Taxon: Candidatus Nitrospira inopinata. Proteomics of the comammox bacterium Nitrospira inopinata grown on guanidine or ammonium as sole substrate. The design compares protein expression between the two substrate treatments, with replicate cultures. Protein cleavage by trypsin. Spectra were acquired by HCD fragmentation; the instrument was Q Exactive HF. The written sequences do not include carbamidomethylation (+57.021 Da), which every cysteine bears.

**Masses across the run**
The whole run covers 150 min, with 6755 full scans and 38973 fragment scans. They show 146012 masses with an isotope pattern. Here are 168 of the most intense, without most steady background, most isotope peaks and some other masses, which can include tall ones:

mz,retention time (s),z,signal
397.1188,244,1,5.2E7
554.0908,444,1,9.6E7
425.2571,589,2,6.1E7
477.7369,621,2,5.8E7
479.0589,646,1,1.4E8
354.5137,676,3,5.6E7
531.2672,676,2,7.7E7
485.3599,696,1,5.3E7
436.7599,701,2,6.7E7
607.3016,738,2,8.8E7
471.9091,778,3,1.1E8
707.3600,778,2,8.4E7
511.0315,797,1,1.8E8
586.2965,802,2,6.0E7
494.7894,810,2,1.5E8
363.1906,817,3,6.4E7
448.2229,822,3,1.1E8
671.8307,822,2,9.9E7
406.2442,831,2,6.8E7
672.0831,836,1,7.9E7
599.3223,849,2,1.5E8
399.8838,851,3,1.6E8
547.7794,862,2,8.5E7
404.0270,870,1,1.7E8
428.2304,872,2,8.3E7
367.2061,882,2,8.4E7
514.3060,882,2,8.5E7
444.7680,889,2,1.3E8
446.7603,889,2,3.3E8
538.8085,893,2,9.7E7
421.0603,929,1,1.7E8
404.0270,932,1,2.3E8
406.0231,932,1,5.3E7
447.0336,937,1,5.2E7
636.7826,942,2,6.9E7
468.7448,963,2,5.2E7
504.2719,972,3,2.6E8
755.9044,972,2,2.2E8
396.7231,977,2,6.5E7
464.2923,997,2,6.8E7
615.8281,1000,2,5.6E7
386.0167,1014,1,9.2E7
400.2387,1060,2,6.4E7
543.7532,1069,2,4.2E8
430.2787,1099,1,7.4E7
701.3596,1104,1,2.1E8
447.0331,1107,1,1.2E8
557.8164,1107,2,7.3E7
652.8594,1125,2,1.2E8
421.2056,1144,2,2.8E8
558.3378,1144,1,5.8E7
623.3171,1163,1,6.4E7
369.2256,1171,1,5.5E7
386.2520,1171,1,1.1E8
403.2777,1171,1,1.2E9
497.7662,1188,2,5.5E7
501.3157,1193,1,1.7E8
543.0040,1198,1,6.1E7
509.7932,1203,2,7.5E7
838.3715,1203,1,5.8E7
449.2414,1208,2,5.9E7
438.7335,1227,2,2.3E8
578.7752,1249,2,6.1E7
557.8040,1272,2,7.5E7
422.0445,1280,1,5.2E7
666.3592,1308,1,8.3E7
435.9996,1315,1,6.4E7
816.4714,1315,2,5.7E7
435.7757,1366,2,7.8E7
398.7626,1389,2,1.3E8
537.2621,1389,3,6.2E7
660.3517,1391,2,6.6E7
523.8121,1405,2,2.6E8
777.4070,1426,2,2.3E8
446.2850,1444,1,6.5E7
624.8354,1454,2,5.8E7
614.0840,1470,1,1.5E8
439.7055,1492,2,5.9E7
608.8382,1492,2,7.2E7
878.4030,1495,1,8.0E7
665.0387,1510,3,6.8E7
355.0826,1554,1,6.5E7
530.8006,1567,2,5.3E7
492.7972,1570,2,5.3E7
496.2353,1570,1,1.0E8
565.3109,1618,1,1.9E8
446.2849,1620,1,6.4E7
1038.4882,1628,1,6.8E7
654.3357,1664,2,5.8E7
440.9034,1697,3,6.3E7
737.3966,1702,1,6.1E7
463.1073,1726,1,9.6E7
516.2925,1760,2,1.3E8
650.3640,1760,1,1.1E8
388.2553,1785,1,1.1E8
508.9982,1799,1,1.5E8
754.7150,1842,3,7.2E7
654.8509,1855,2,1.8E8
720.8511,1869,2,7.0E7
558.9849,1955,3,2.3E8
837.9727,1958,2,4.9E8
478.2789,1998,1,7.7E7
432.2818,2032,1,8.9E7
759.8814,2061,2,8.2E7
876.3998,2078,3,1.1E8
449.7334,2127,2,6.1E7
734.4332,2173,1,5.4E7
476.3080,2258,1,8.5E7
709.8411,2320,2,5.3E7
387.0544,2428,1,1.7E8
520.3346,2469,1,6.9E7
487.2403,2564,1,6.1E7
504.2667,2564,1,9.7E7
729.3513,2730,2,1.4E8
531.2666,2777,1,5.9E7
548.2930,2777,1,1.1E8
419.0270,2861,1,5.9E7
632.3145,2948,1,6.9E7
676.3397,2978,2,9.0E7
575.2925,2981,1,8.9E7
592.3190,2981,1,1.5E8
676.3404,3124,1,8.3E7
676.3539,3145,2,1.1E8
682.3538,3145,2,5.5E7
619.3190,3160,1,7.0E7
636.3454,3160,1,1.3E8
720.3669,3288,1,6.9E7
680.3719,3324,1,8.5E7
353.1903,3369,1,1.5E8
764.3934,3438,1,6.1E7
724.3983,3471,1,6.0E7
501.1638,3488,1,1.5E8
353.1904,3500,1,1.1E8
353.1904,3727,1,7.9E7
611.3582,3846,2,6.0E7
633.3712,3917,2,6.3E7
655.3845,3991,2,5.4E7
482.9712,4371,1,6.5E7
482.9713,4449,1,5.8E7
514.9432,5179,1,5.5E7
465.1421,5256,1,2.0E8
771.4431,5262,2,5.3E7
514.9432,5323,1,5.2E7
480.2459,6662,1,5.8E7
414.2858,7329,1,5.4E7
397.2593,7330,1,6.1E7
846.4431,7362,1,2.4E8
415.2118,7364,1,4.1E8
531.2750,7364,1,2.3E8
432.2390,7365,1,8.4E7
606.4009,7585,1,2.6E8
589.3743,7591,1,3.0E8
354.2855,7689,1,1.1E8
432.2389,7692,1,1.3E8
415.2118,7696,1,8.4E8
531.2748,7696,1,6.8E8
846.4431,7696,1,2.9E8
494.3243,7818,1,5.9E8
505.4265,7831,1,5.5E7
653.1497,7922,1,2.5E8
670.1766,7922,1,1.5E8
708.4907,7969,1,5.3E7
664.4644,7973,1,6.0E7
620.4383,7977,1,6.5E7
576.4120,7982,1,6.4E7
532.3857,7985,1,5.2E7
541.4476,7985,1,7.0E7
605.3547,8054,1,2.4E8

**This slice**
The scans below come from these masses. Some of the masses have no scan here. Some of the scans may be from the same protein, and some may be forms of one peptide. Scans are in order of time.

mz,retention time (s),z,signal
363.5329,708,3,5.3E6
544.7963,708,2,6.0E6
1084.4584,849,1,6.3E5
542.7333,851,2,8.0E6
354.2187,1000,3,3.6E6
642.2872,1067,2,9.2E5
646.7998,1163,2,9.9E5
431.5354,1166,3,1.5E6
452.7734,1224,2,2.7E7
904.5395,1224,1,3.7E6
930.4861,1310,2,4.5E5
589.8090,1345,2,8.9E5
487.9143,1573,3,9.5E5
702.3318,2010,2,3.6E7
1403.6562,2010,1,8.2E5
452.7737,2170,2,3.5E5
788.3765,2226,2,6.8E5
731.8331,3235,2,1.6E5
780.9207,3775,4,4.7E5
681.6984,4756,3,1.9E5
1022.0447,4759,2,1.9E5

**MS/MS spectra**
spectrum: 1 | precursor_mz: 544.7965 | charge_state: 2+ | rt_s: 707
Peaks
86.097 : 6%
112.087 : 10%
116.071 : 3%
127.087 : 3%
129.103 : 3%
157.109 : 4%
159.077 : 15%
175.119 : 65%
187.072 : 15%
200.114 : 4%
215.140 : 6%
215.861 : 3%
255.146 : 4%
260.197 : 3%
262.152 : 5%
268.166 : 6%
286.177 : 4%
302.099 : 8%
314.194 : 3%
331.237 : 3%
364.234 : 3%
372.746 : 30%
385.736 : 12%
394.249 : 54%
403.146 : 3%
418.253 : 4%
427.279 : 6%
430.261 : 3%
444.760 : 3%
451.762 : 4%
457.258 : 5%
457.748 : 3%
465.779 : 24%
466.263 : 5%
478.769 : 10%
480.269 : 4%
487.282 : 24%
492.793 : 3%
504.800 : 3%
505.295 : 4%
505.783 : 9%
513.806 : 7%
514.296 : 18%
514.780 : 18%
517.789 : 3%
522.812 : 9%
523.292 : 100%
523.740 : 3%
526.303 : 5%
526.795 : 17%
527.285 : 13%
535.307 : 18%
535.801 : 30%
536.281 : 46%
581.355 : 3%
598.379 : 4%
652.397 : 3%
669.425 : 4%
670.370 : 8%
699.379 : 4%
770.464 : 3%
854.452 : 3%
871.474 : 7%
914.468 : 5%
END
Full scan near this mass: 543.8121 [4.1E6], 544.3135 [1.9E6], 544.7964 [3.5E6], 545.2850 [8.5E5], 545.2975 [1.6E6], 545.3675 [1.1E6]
What each peak is: Imm-L/I (86.097) | Imm-R-NH3 (112.087) | y1-H2O (157.109) | a2 (159.077) | y1 (175.119) | b2 (187.072) | b3 (302.099) | y2-NH3 (314.194) | y6-NH3 2+ (385.736) | y6 2+ (394.249) | b4 (403.146) | y3-NH3 (427.279) | y7 2+ (451.762) | y8-NH3 2+ (478.769) | y8 2+ (487.282) | p-NH3 2+ (536.281) | y4-NH3 (598.379) | y6-NH3 (770.464) | b8 (914.468)
Best candidate: DADTAK[Carbamyl]LRR (0.90)
Source protein: 2-oxoglutarate:ferredoxin oxidoredutase delta subunit (forD, A0A0S4KN86, Candidatus Nitrospira)

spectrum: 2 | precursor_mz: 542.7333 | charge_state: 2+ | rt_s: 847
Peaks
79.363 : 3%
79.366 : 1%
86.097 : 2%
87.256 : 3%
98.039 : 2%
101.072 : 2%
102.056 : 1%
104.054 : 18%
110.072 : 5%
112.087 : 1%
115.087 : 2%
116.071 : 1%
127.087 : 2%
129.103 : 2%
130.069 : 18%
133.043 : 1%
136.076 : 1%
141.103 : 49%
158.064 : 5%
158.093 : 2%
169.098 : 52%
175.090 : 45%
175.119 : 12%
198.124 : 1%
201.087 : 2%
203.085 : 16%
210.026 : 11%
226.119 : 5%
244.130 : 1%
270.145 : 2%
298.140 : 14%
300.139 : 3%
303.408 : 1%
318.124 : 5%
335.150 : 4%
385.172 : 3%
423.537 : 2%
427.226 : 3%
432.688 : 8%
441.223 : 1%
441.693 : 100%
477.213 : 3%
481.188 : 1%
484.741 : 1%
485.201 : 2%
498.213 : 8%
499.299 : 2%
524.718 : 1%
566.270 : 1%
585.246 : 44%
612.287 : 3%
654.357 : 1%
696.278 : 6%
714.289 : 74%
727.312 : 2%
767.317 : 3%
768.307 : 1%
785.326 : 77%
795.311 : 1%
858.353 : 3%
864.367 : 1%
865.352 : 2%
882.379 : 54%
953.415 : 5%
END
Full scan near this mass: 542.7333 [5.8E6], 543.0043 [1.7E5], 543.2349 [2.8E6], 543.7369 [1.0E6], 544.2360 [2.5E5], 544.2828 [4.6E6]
What each peak is: Imm-E (102.056) | Imm-M (104.054) | Imm-R-NH3 (112.087) | Imm-C(cam) (133.043) | Imm-Y (136.076) | internal-AP-CO (141.103) | y1-NH3 (158.093) | internal-AP (169.098) | a2 (175.090) | y1 (175.119) | internal-AE (201.087) | b2 (203.085) | internal-PAE (298.140) | b3 (300.139) | y2-NH3 (318.124) | y2 (335.150) | internal-PAES (385.172) | y7-H2O 2+ (432.688) | y7 2+ (441.693) | y8 2+ (477.213) | y3-NH3 (481.188) | y3 (498.213) | y4 (585.246) | y5-H2O (696.278) | y5 (714.289) | y6-H2O (767.317) | y6-NH3 (768.307) | y6 (785.326) | y7-H2O (864.367) | y7-NH3 (865.352) | y7 (882.379) | y8 (953.415)
Best candidate: MAPAESYCR (0.99)
Source protein: Pyruvate:ferredoxin oxidoreductase, gamma subunit (porC, A0A0S4KW02, Candidatus Nitrospira)

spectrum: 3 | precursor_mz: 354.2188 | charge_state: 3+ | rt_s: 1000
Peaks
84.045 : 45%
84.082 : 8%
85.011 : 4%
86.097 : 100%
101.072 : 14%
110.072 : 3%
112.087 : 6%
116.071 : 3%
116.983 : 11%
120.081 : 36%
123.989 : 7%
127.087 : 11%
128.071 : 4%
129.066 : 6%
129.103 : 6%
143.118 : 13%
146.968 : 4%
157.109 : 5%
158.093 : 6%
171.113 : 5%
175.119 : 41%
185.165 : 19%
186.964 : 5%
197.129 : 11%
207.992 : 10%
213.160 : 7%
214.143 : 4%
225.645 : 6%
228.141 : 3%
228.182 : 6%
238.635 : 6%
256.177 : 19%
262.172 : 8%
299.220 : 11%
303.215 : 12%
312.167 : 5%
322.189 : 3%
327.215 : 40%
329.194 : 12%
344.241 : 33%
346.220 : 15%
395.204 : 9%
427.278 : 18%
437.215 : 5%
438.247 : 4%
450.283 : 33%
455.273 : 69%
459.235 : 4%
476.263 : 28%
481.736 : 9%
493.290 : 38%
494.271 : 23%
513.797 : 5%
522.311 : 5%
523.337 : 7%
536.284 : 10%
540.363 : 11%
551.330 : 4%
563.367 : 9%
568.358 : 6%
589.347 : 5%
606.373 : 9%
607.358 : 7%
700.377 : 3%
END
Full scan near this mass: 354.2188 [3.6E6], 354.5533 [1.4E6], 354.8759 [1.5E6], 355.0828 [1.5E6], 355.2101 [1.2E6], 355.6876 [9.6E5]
What each peak is: Imm-Q-NH3 (84.045) | Imm-L/I (86.097) | Imm-Q (101.072) | Imm-R-NH3 (112.087) | Imm-F (120.081) | internal-VA-CO (143.118) | y1-H2O (157.109) | y1-NH3 (158.093) | internal-VA (171.113) | y1 (175.119) | b4 2+ (228.141) | a2 (228.182) | y3-NH3 2+ (238.635) | b2 (256.177) | a3 (299.220) | b3 (327.215) | y2-NH3 (329.194) | y2 (346.220) | a4 (427.278) | b4-NH3 (438.247) | b4 (455.273) | y3-NH3 (476.263) | y3 (493.290) | a5 (540.363) | b5-NH3 (551.330) | b5 (568.358) | y4-NH3 (589.347) | y4 (606.373)
Best candidate: RVAQIFK[Carbamyl]R (0.90)
Source protein: 2-oxoglutarate:ferredoxin oxidoredutase delta subunit (forD, A0A0S4KN86, Candidatus Nitrospira)

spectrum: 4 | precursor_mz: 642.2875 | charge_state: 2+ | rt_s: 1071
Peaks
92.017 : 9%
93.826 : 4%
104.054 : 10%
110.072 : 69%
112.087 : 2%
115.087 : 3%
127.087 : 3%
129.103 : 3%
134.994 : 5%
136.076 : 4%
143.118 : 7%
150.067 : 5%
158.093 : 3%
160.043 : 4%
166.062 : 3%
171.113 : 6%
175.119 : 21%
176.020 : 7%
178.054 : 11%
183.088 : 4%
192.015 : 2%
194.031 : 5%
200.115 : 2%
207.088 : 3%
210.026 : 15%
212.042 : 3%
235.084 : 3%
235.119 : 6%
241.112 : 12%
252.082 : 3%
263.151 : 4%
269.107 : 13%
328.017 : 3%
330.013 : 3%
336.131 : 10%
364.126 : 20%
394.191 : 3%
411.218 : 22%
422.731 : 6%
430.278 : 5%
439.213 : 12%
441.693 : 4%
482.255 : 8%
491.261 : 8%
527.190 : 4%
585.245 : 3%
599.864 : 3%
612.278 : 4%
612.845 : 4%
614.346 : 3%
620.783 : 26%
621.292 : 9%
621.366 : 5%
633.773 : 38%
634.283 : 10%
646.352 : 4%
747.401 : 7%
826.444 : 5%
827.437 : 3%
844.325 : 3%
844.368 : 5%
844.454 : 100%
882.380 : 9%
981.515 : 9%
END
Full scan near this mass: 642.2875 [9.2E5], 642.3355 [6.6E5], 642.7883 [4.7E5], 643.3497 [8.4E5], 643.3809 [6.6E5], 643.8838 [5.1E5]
What each peak is: Imm-M (104.054) | Imm-R-NH3 (112.087) | Imm-Y (136.076) | y1-NH3 (158.093) | y1 (175.119) | b1 (200.115) | y7 2+ (441.693) | y4 (585.245) | p-NH3 2+ (633.773) | y7 (882.380)
Best candidate: [Carbamyl]-RMAPAESYCR (0.40)
Source protein: Pyruvate:ferredoxin oxidoreductase, gamma subunit (porC, A0A0S4KW02, Candidatus Nitrospira), if the peptide is right

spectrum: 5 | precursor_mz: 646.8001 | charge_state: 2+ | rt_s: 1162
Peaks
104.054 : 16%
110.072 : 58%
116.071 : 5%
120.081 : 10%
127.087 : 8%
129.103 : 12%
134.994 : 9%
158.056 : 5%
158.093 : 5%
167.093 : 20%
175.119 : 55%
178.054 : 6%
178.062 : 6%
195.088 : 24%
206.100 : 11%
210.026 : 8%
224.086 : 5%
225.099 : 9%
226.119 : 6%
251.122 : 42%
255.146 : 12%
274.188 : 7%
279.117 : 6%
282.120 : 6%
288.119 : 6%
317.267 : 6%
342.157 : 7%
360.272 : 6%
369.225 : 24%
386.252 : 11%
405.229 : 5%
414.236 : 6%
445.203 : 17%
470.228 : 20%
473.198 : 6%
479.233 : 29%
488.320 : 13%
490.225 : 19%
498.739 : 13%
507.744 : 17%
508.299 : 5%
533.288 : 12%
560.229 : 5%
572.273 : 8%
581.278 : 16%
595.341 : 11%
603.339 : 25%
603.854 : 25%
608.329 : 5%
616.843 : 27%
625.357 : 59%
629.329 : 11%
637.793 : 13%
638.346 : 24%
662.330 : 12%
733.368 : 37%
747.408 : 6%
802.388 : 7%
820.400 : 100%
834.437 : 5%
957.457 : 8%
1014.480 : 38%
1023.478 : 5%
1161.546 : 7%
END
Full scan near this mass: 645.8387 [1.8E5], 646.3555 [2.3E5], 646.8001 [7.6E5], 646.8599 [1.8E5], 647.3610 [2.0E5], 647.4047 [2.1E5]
What each peak is: Imm-M (104.054) | Imm-H (110.072) | Imm-F (120.081) | y1-NH3 (158.093) | internal-GH-CO (167.093) | y1 (175.119) | internal-GH (195.088) | internal-HS (225.099) | a2 (251.122) | y2 (274.188) | b2 (279.117) | internal-GHS (282.120) | internal-SAE (288.119) | internal-FGH (342.157) | y3 (405.229) | a4 (445.203) | y8-H2O 2+ (470.228) | b4 (473.198) | y8 2+ (479.233) | y9-H2O 2+ (498.739) | y9 2+ (507.744) | y4 (533.288) | b5 (560.229) | y10-H2O 2+ (572.273) | y10 2+ (581.278) | p-H2O 2+ (637.793) | y5 (662.330) | y6 (733.368) | y7-H2O (802.388) | y7 (820.400) | y8 (957.457) | y9 (1014.480) | y10 (1161.546)
Best candidate: MFGHSAEQMVR (0.99)
Source protein: 2-oxoglutarate:ferredoxin oxidoredutase delta subunit (forD, A0A0S4KN86, Candidatus Nitrospira)

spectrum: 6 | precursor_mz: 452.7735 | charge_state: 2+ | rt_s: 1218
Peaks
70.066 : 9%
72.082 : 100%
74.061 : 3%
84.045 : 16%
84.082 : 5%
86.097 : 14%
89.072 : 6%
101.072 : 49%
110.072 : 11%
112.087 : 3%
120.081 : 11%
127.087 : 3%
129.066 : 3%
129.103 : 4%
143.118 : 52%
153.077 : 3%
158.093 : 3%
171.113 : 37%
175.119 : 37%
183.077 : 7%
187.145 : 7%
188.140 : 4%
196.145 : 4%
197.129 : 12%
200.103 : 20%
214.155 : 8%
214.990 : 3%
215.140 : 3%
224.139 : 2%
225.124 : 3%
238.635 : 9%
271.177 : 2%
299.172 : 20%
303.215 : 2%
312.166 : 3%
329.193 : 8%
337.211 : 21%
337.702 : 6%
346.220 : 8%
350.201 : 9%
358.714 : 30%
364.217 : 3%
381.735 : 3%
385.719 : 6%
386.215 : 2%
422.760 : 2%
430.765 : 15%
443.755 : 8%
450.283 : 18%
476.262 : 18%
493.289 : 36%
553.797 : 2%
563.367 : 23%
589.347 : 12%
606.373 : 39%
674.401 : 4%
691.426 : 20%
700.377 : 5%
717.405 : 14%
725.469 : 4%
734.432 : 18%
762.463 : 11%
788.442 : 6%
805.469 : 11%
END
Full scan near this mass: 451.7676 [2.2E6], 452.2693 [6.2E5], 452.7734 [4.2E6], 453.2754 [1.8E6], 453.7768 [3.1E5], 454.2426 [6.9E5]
Relative to scan 3, the neutral mass is about 156.10 Da lighter. Recurring here: scan 3's y1, y2, y3 and y4. Shifted by that mass: scan 3's b3 to 171.113 (b2 here), b4 to 299.172 (b3 here).
What each peak is: Imm-V (72.082) | Imm-Q-NH3 (84.045) | Imm-L/I (86.097) | Imm-Q (101.072) | Imm-R-NH3 (112.087) | Imm-F (120.081) | a2 (143.118) | y1-NH3 (158.093) | b2 (171.113) | y1 (175.119) | internal-AQ (200.103) | a3 (271.177) | b3 (299.172) | y2-NH3 (329.193) | y2 (346.220) | y3-NH3 (476.262) | y3 (493.289) | y4-NH3 (589.347) | y4 (606.373) | y5-NH3 (717.405) | y5 (734.432) | y6-NH3 (788.442) | y6 (805.469)
Best candidate: VAQIFK[Carbamyl]R (0.90)
Source protein: 2-oxoglutarate:ferredoxin oxidoredutase delta subunit (forD, A0A0S4KN86, Candidatus Nitrospira)

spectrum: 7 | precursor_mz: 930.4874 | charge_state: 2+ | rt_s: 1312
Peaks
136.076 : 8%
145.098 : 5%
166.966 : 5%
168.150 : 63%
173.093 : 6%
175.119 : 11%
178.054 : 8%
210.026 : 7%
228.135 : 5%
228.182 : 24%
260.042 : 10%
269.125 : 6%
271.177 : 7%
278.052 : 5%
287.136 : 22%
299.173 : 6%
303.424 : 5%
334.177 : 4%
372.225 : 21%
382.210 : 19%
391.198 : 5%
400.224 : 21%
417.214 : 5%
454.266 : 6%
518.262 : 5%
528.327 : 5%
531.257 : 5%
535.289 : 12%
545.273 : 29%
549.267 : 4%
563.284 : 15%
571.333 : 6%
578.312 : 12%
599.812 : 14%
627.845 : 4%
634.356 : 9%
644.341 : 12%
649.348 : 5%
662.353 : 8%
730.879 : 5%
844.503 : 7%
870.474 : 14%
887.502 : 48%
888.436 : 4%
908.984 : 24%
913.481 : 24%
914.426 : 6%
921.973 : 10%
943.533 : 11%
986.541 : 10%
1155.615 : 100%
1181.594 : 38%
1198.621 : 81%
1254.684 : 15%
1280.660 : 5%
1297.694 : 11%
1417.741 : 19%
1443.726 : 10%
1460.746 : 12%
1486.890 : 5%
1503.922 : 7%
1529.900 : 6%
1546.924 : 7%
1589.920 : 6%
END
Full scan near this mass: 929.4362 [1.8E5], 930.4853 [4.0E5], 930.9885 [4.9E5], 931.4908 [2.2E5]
What each peak is: Imm-Y (136.076) | a2 (145.098) | b2 (173.093) | y1 (175.119) | internal-GGI (228.135) | b4-H2O (269.125) | b4 (287.136) | internal-AGGI (299.173) | internal-GIY (334.177) | a5 (372.225) | b5-H2O (382.210) | internal-GGIY (391.198) | b5 (400.224) | y4 (528.327) | a6 (535.289) | b6-H2O (545.273) | b6 (563.284) | y10 2+ (599.812) | a7 (634.356) | b7-H2O (644.341) | y11 2+ (649.348) | b7 (662.353) | b14 2+ (730.879) | p-NH3 2+ (921.973) | y8 (986.541) | y10-NH3 (1181.594) | y10 (1198.621) | y11-NH3 (1280.660) | y11 (1297.694) | b14-NH3 (1443.726) | b14 (1460.746)
Best candidate: TAGGIYVPDSAK[Carbamyl]EKPQR (0.40) / TAGGIYVPDSAKEK[Carbamyl]PQR (0.30)
The doubt is over which residue is modified.
Source protein: Co-chaperonin GroES (groS, A0A0S4KUC6, Candidatus Nitrospira), if the peptide is right

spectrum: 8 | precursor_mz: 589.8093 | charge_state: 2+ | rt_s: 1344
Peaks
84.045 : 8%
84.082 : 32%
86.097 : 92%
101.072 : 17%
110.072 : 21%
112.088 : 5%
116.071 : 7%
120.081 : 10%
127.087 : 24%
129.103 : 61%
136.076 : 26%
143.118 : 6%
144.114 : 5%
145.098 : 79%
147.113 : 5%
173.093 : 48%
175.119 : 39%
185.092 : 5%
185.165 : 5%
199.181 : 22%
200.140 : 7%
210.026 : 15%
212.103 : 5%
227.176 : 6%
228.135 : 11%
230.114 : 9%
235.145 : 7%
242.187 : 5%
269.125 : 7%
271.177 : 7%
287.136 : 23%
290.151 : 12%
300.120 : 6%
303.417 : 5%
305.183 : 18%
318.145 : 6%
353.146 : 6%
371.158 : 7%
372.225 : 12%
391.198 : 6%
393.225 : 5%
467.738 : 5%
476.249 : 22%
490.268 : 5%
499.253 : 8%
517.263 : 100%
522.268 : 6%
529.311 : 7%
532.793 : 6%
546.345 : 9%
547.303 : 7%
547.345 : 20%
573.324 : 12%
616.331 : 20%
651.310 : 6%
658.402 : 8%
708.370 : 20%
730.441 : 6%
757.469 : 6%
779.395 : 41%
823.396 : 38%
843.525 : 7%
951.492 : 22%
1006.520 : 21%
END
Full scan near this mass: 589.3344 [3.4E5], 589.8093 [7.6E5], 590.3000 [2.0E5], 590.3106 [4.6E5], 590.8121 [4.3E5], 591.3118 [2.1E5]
What each peak is: Imm-K-NH3 (84.082) | Imm-L/I (86.097) | y1-H2O (129.103) | Imm-Y (136.076) | a2 (145.098) | y1 (147.113) | b2 (173.093) | y2-H2O (200.140) | b3-H2O (212.103) | internal-GGI (228.135) | b3 (230.114) | b4-H2O (269.125) | b4 (287.136) | internal-PDS (300.120) | y3 (305.183) | internal-PDSA (371.158) | internal-GGIY (391.198) | y5-H2O (499.253) | y5 (517.263) | y6 (616.331) | y7 (779.395) | y10 (1006.520)
Best candidate: TAGGIYVPDSAK (0.99)
Source protein: Co-chaperonin GroES (groS, A0A0S4KUC6, Candidatus Nitrospira)

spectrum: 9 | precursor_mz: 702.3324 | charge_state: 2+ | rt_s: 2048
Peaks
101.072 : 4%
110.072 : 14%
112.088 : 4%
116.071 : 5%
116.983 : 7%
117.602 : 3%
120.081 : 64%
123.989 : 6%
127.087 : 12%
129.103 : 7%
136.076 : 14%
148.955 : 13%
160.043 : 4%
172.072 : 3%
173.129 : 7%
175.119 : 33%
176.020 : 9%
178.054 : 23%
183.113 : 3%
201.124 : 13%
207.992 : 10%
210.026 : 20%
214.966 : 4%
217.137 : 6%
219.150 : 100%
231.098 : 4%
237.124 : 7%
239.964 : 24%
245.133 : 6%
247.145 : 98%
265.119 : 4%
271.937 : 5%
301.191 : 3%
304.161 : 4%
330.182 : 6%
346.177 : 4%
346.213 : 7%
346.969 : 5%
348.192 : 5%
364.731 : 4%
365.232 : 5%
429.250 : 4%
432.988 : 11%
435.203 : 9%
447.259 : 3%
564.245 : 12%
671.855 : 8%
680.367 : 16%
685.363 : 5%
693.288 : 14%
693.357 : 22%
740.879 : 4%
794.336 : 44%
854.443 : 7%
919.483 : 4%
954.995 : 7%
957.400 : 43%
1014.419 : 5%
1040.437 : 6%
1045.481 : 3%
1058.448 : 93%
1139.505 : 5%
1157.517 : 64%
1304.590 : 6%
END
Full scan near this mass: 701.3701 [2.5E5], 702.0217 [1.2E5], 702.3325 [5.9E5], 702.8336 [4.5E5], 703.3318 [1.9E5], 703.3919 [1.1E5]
What each peak is: Imm-R-NH3 (112.088) | Imm-F (120.081) | Imm-Y (136.076) | internal-VT-CO (173.129) | y1 (175.119) | internal-VT-H2O (183.113) | internal-VT (201.124) | a2 (219.150) | internal-TE (231.098) | internal-TY-CO (237.124) | b2 (247.145) | internal-TY (265.119) | y2 (304.161) | internal-FVT-H2O (330.182) | b3 (346.213) | internal-FVT (348.192) | b4-H2O (429.250) | y3 (435.203) | b4 (447.259) | y4 (564.245) | y5 (693.288) | b6-H2O (693.357) | y6 (794.336) | y7 (957.400) | y8-H2O (1040.437) | y8 (1058.448) | y9-H2O (1139.505) | y9 (1157.517) | y10 (1304.590)
Best candidate: VFVTYTEEMER (0.99)
Source protein: Co-chaperonin GroES (groS, A0A0S4KUC6, Candidatus Nitrospira)

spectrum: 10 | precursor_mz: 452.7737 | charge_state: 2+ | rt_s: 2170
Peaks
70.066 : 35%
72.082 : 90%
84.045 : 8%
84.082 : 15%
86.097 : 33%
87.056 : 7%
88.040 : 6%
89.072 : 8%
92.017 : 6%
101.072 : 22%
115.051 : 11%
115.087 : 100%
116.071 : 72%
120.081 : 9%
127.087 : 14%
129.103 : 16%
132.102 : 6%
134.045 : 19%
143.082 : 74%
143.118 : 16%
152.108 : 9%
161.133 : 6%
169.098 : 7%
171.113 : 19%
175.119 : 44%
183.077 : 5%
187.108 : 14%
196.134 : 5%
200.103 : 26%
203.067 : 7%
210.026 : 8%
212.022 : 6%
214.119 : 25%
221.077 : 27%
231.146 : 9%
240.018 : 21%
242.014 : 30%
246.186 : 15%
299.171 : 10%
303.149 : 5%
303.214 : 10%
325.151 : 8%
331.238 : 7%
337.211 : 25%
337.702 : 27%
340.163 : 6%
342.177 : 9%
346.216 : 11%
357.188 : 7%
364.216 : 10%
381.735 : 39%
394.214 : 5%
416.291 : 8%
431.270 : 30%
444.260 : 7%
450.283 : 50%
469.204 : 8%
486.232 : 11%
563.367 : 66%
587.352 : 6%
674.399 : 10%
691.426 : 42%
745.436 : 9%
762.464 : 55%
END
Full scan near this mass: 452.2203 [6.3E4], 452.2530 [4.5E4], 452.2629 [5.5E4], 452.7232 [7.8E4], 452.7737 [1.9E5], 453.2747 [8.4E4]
What each peak is: Imm-V (72.082) | Imm-Q-NH3 (84.045) | Imm-K-NH3 (84.082) | Imm-L/I (86.097) | Imm-Q (101.072) | a1 (115.087) | Imm-F (120.081) | b1 (143.082) | y1 (175.119) | internal-AQ (200.103) | b2 (214.119) | y2 (303.214) | b3-NH3 (325.151) | y5-NH3 2+ (337.702) | b3 (342.177) | y5 2+ (346.216) | y6 2+ (381.735) | p-NH3 2+ (444.260) | y3 (450.283) | y4 (563.367) | y5-NH3 (674.399) | y5 (691.426) | y6-NH3 (745.436) | y6 (762.464)
Best candidate: [Carbamyl]-VAQIFKR (0.85)
Source protein: 2-oxoglutarate:ferredoxin oxidoredutase delta subunit (forD, A0A0S4KN86, Candidatus Nitrospira)

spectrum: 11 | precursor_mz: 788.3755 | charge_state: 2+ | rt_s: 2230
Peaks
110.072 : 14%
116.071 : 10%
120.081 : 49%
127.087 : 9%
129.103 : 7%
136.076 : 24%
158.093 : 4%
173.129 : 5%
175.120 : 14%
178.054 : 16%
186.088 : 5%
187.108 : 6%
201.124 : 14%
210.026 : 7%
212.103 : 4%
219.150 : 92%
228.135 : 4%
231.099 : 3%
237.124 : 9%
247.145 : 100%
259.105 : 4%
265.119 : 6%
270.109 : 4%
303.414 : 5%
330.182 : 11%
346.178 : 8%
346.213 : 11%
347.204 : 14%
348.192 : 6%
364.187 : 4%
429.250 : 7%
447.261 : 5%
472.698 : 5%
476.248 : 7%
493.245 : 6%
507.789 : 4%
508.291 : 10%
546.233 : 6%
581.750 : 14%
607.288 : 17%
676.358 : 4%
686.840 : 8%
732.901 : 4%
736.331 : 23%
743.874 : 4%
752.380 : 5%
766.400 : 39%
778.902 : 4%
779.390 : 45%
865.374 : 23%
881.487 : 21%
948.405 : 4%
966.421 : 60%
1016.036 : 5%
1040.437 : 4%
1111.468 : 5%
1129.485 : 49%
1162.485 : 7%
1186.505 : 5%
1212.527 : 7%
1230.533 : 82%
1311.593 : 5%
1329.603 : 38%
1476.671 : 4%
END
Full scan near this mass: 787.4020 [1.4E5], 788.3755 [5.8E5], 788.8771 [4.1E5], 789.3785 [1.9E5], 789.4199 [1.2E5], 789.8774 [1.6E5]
Relative to scan 9, this peptide measures about 172.09 Da heavier. Recurring here: that scan's b2, b3 and b4. Shifted by that mass: scan 9's y1 to 347.204 (y3 here), y2 to 476.248 (y4 here), y3 to 607.288 (y5 here), y4 to 736.331 (y6 here), y5 to 865.374 (y7 here).
What each peak is: Imm-F (120.081) | Imm-Y (136.076) | internal-VT-CO (173.129) | internal-VT (201.124) | a2 (219.150) | internal-TE (231.099) | internal-TY-CO (237.124) | b2 (247.145) | internal-TY (265.119) | y3-NH3 (330.182) | internal-VTY-H2O (346.178) | b3 (346.213) | y3 (347.204) | internal-FVT (348.192) | internal-VTY (364.187) | b4-H2O (429.250) | b4 (447.261) | y4 (476.248) | internal-EMER (546.233) | y5 (607.288) | y6 (736.331) | y7 (865.374) | y8-H2O (948.405) | y8 (966.421) | y9-H2O (1111.468) | y9 (1129.485) | y10-H2O (1212.527) | y10 (1230.533) | y11-H2O (1311.593) | y11 (1329.603) | y12 (1476.671)
Best candidate: VFVTYTEEMERTA (0.99)
Source protein: Co-chaperonin GroES (groS, A0A0S4KUC6, Candidatus Nitrospira)

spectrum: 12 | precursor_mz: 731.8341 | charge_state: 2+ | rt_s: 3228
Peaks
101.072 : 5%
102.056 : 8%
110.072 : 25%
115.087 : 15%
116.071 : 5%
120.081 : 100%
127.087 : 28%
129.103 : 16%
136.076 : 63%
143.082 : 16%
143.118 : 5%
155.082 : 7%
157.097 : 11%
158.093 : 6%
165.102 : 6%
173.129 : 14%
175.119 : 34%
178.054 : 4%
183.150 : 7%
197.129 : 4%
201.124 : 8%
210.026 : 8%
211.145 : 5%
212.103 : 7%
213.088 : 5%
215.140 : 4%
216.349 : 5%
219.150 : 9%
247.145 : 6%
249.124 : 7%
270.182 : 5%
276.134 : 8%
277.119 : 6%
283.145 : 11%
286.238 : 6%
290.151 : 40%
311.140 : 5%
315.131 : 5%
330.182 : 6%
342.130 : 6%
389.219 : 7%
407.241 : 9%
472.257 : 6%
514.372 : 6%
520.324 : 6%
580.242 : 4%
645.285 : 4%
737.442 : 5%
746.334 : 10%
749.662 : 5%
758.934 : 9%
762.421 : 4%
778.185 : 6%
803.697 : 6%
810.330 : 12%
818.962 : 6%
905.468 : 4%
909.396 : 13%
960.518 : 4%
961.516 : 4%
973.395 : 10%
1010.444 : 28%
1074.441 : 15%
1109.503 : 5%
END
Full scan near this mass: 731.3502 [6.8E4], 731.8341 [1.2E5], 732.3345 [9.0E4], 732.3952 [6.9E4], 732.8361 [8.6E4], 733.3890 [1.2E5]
What each peak is: Imm-E (102.056) | a1 (115.087) | Imm-F (120.081) | Imm-Y (136.076) | b1 (143.082) | y1-NH3 (158.093) | internal-VT-CO (173.129) | y1 (175.119) | internal-VT (201.124) | internal-FV-CO (219.150) | internal-FV (247.145) | b2 (290.151) | b3 (389.219) | b4-H2O (472.257) | y4 (580.242) | y5-CH4SO (645.285) | y6-CH4SO (746.334) | y6 (810.330) | y7-CH4SO (909.396) | y7 (973.395) | y8-CH4SO (1010.444) | y8 (1074.441)
Best candidate: [Carbamyl]-VFVTYTEEM[Oxidation]ER (0.85)
Source protein: Co-chaperonin GroES (groS, A0A0S4KUC6, Candidatus Nitrospira)

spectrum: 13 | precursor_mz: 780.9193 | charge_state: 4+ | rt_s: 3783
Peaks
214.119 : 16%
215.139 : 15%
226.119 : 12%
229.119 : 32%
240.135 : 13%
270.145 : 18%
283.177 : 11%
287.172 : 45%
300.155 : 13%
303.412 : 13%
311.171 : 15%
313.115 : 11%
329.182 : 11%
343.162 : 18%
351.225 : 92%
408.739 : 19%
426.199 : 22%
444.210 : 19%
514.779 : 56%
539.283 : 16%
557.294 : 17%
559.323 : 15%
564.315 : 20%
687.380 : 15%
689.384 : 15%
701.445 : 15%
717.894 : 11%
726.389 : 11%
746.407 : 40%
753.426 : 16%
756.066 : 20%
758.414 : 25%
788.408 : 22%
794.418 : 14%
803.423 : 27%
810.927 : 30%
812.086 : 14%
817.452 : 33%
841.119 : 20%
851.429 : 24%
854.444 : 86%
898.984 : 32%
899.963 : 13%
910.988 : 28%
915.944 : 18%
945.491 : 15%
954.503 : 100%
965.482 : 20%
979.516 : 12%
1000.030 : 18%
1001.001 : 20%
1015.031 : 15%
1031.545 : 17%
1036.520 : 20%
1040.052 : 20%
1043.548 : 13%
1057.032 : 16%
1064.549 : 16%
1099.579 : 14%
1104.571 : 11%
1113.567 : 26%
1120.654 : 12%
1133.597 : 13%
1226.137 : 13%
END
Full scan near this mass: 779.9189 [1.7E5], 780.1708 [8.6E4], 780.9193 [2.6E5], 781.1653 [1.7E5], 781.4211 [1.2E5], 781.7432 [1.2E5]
What each peak is: b2 (229.119) | b3 (300.155) | y8 3+ (311.171) | internal-AGSL (329.182) | y6 2+ (351.225) | y7 2+ (408.739) | b5-H2O (426.199) | b5 (444.210) | y9 2+ (514.779) | b6-H2O (539.283) | b6 (557.294) | y10 2+ (564.315) | y12 2+ (689.384) | y6 (701.445) | y13 2+ (717.894) | y14 2+ (746.407) | y15 2+ (810.927) | y16 2+ (854.444) | y17 2+ (910.988) | y18-H2O 2+ (945.491) | y18 2+ (954.503) | y19-NH3 2+ (1031.545) | y19 2+ (1040.052) | y20 2+ (1104.571) | y23 2+ (1226.137)
Best candidate: LDAGSLLAATEK[Carbamyl]SLSEGGHLVPDDVRTAVR (0.90)
Source protein: Chaperone protein DnaK (dnaK, A0A0S4KV16, Candidatus Nitrospira)

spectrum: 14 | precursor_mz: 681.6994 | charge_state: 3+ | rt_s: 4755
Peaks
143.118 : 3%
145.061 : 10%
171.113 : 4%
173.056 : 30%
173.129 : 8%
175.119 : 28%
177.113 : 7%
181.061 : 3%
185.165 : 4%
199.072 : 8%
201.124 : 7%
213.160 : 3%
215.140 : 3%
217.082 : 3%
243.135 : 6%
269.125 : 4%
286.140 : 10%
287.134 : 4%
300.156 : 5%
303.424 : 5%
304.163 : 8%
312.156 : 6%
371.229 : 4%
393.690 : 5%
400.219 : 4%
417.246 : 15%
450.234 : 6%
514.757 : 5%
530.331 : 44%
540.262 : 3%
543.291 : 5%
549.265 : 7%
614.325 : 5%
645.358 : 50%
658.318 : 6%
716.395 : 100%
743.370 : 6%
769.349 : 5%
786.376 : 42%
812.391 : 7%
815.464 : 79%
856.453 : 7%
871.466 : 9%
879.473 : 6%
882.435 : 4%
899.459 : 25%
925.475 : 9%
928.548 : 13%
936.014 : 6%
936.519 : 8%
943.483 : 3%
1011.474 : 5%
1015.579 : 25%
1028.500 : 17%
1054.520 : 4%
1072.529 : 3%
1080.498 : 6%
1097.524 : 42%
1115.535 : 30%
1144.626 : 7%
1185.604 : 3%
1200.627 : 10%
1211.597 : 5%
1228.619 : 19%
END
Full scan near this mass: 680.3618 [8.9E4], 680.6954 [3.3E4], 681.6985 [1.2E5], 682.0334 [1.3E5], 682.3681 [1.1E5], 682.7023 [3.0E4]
What each peak is: internal-VA-CO (143.118) | a1 (145.061) | internal-VA (171.113) | b1 (173.056) | internal-SL-CO (173.129) | y1 (175.119) | internal-LV-CO (185.165) | internal-ES-H2O (199.072) | internal-SL (201.124) | internal-LV (213.160) | internal-LT (215.140) | internal-ES (217.082) | internal-LE (243.135) | b2 (286.140) | y2-NH3 (287.134) | internal-ADI (300.156) | y2 (304.163) | internal-SLVA (371.229) | b6 2+ (393.690) | y3-NH3 (400.219) | y3 (417.246) | b7 2+ (450.234) | b8 2+ (514.757) | y4 (530.331) | b4 (543.291) | b9-H2O 2+ (549.265) | y5 (645.358) | b5 (658.318) | y6 (716.395) | b6-NH3 (769.349) | b6 (786.376) | y7 (815.464) | a7 (871.466) | y15 2+ (879.473) | b7-NH3 (882.435) | b7 (899.459) | y8 (928.548) | y16 2+ (936.014) | y16 2+ M+1 (936.519) | b8-NH3 (1011.474) | y9 (1015.579) | b8 (1028.500) | b9-H2O (1097.524) | b9 (1115.535) | y10 (1144.626) | a10 (1200.627) | b10-NH3 (1211.597) | b10 (1228.619)
Best candidate: [Carbamyl]-ELTRDQLESLVADIIER (0.90)
Source protein: Chaperone protein DnaK (dnaK, A0A0S4KV16, Candidatus Nitrospira)

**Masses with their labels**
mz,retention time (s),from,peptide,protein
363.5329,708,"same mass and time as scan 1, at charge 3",DADTAK[Carbamyl]LRR,forD
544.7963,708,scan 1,DADTAK[Carbamyl]LRR,forD
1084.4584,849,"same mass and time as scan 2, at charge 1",MAPAESYCR,porC
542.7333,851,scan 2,MAPAESYCR,porC
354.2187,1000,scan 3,RVAQIFK[Carbamyl]R,forD
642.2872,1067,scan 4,[Carbamyl]-RMAPAESYCR (only a guess),"porC, if the peptide is right"
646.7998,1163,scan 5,MFGHSAEQMVR,forD
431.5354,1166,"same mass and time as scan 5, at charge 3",MFGHSAEQMVR,forD
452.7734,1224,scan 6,VAQIFK[Carbamyl]R,forD
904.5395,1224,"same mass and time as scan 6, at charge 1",VAQIFK[Carbamyl]R,forD
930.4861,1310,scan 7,TAGGIYVPDSAK[Carbamyl]EKPQR (only a guess),"groS, if the peptide is right"
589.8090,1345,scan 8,TAGGIYVPDSAK,groS
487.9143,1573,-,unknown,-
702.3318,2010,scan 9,VFVTYTEEMER,groS
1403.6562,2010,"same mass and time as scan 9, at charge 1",VFVTYTEEMER,groS
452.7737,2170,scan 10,[Carbamyl]-VAQIFKR,forD
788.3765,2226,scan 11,VFVTYTEEMERTA,groS
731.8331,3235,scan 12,[Carbamyl]-VFVTYTEEM[Oxidation]ER,groS
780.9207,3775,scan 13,LDAGSLLAATEK[Carbamyl]SLSEGGHLVPDDVRTAVR,dnaK
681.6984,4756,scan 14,[Carbamyl]-ELTRDQLESLVADIIER,dnaK
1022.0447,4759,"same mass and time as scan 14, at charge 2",[Carbamyl]-ELTRDQLESLVADIIER,dnaK

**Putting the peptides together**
- Scans 1, 3, 5, 6 and 10: 4 peptides of 2-oxoglutarate:ferredoxin oxidoredutase delta subunit (forD, A0A0S4KN86, Candidatus Nitrospira). These scans cover residues 187-202 and 251-261 of its 263 residues.
- Scans 8, 9, 11 and 12: 3 peptides of Co-chaperonin GroES (groS, A0A0S4KUC6, Candidatus Nitrospira). These scans cover residues 22-44 of its 101 residues. Scan 7 may belong here too.
- Scans 13 and 14: 2 peptides of Chaperone protein DnaK (dnaK, A0A0S4KV16, Candidatus Nitrospira). These scans cover residues 289-305 and 526-555 of its 609 residues.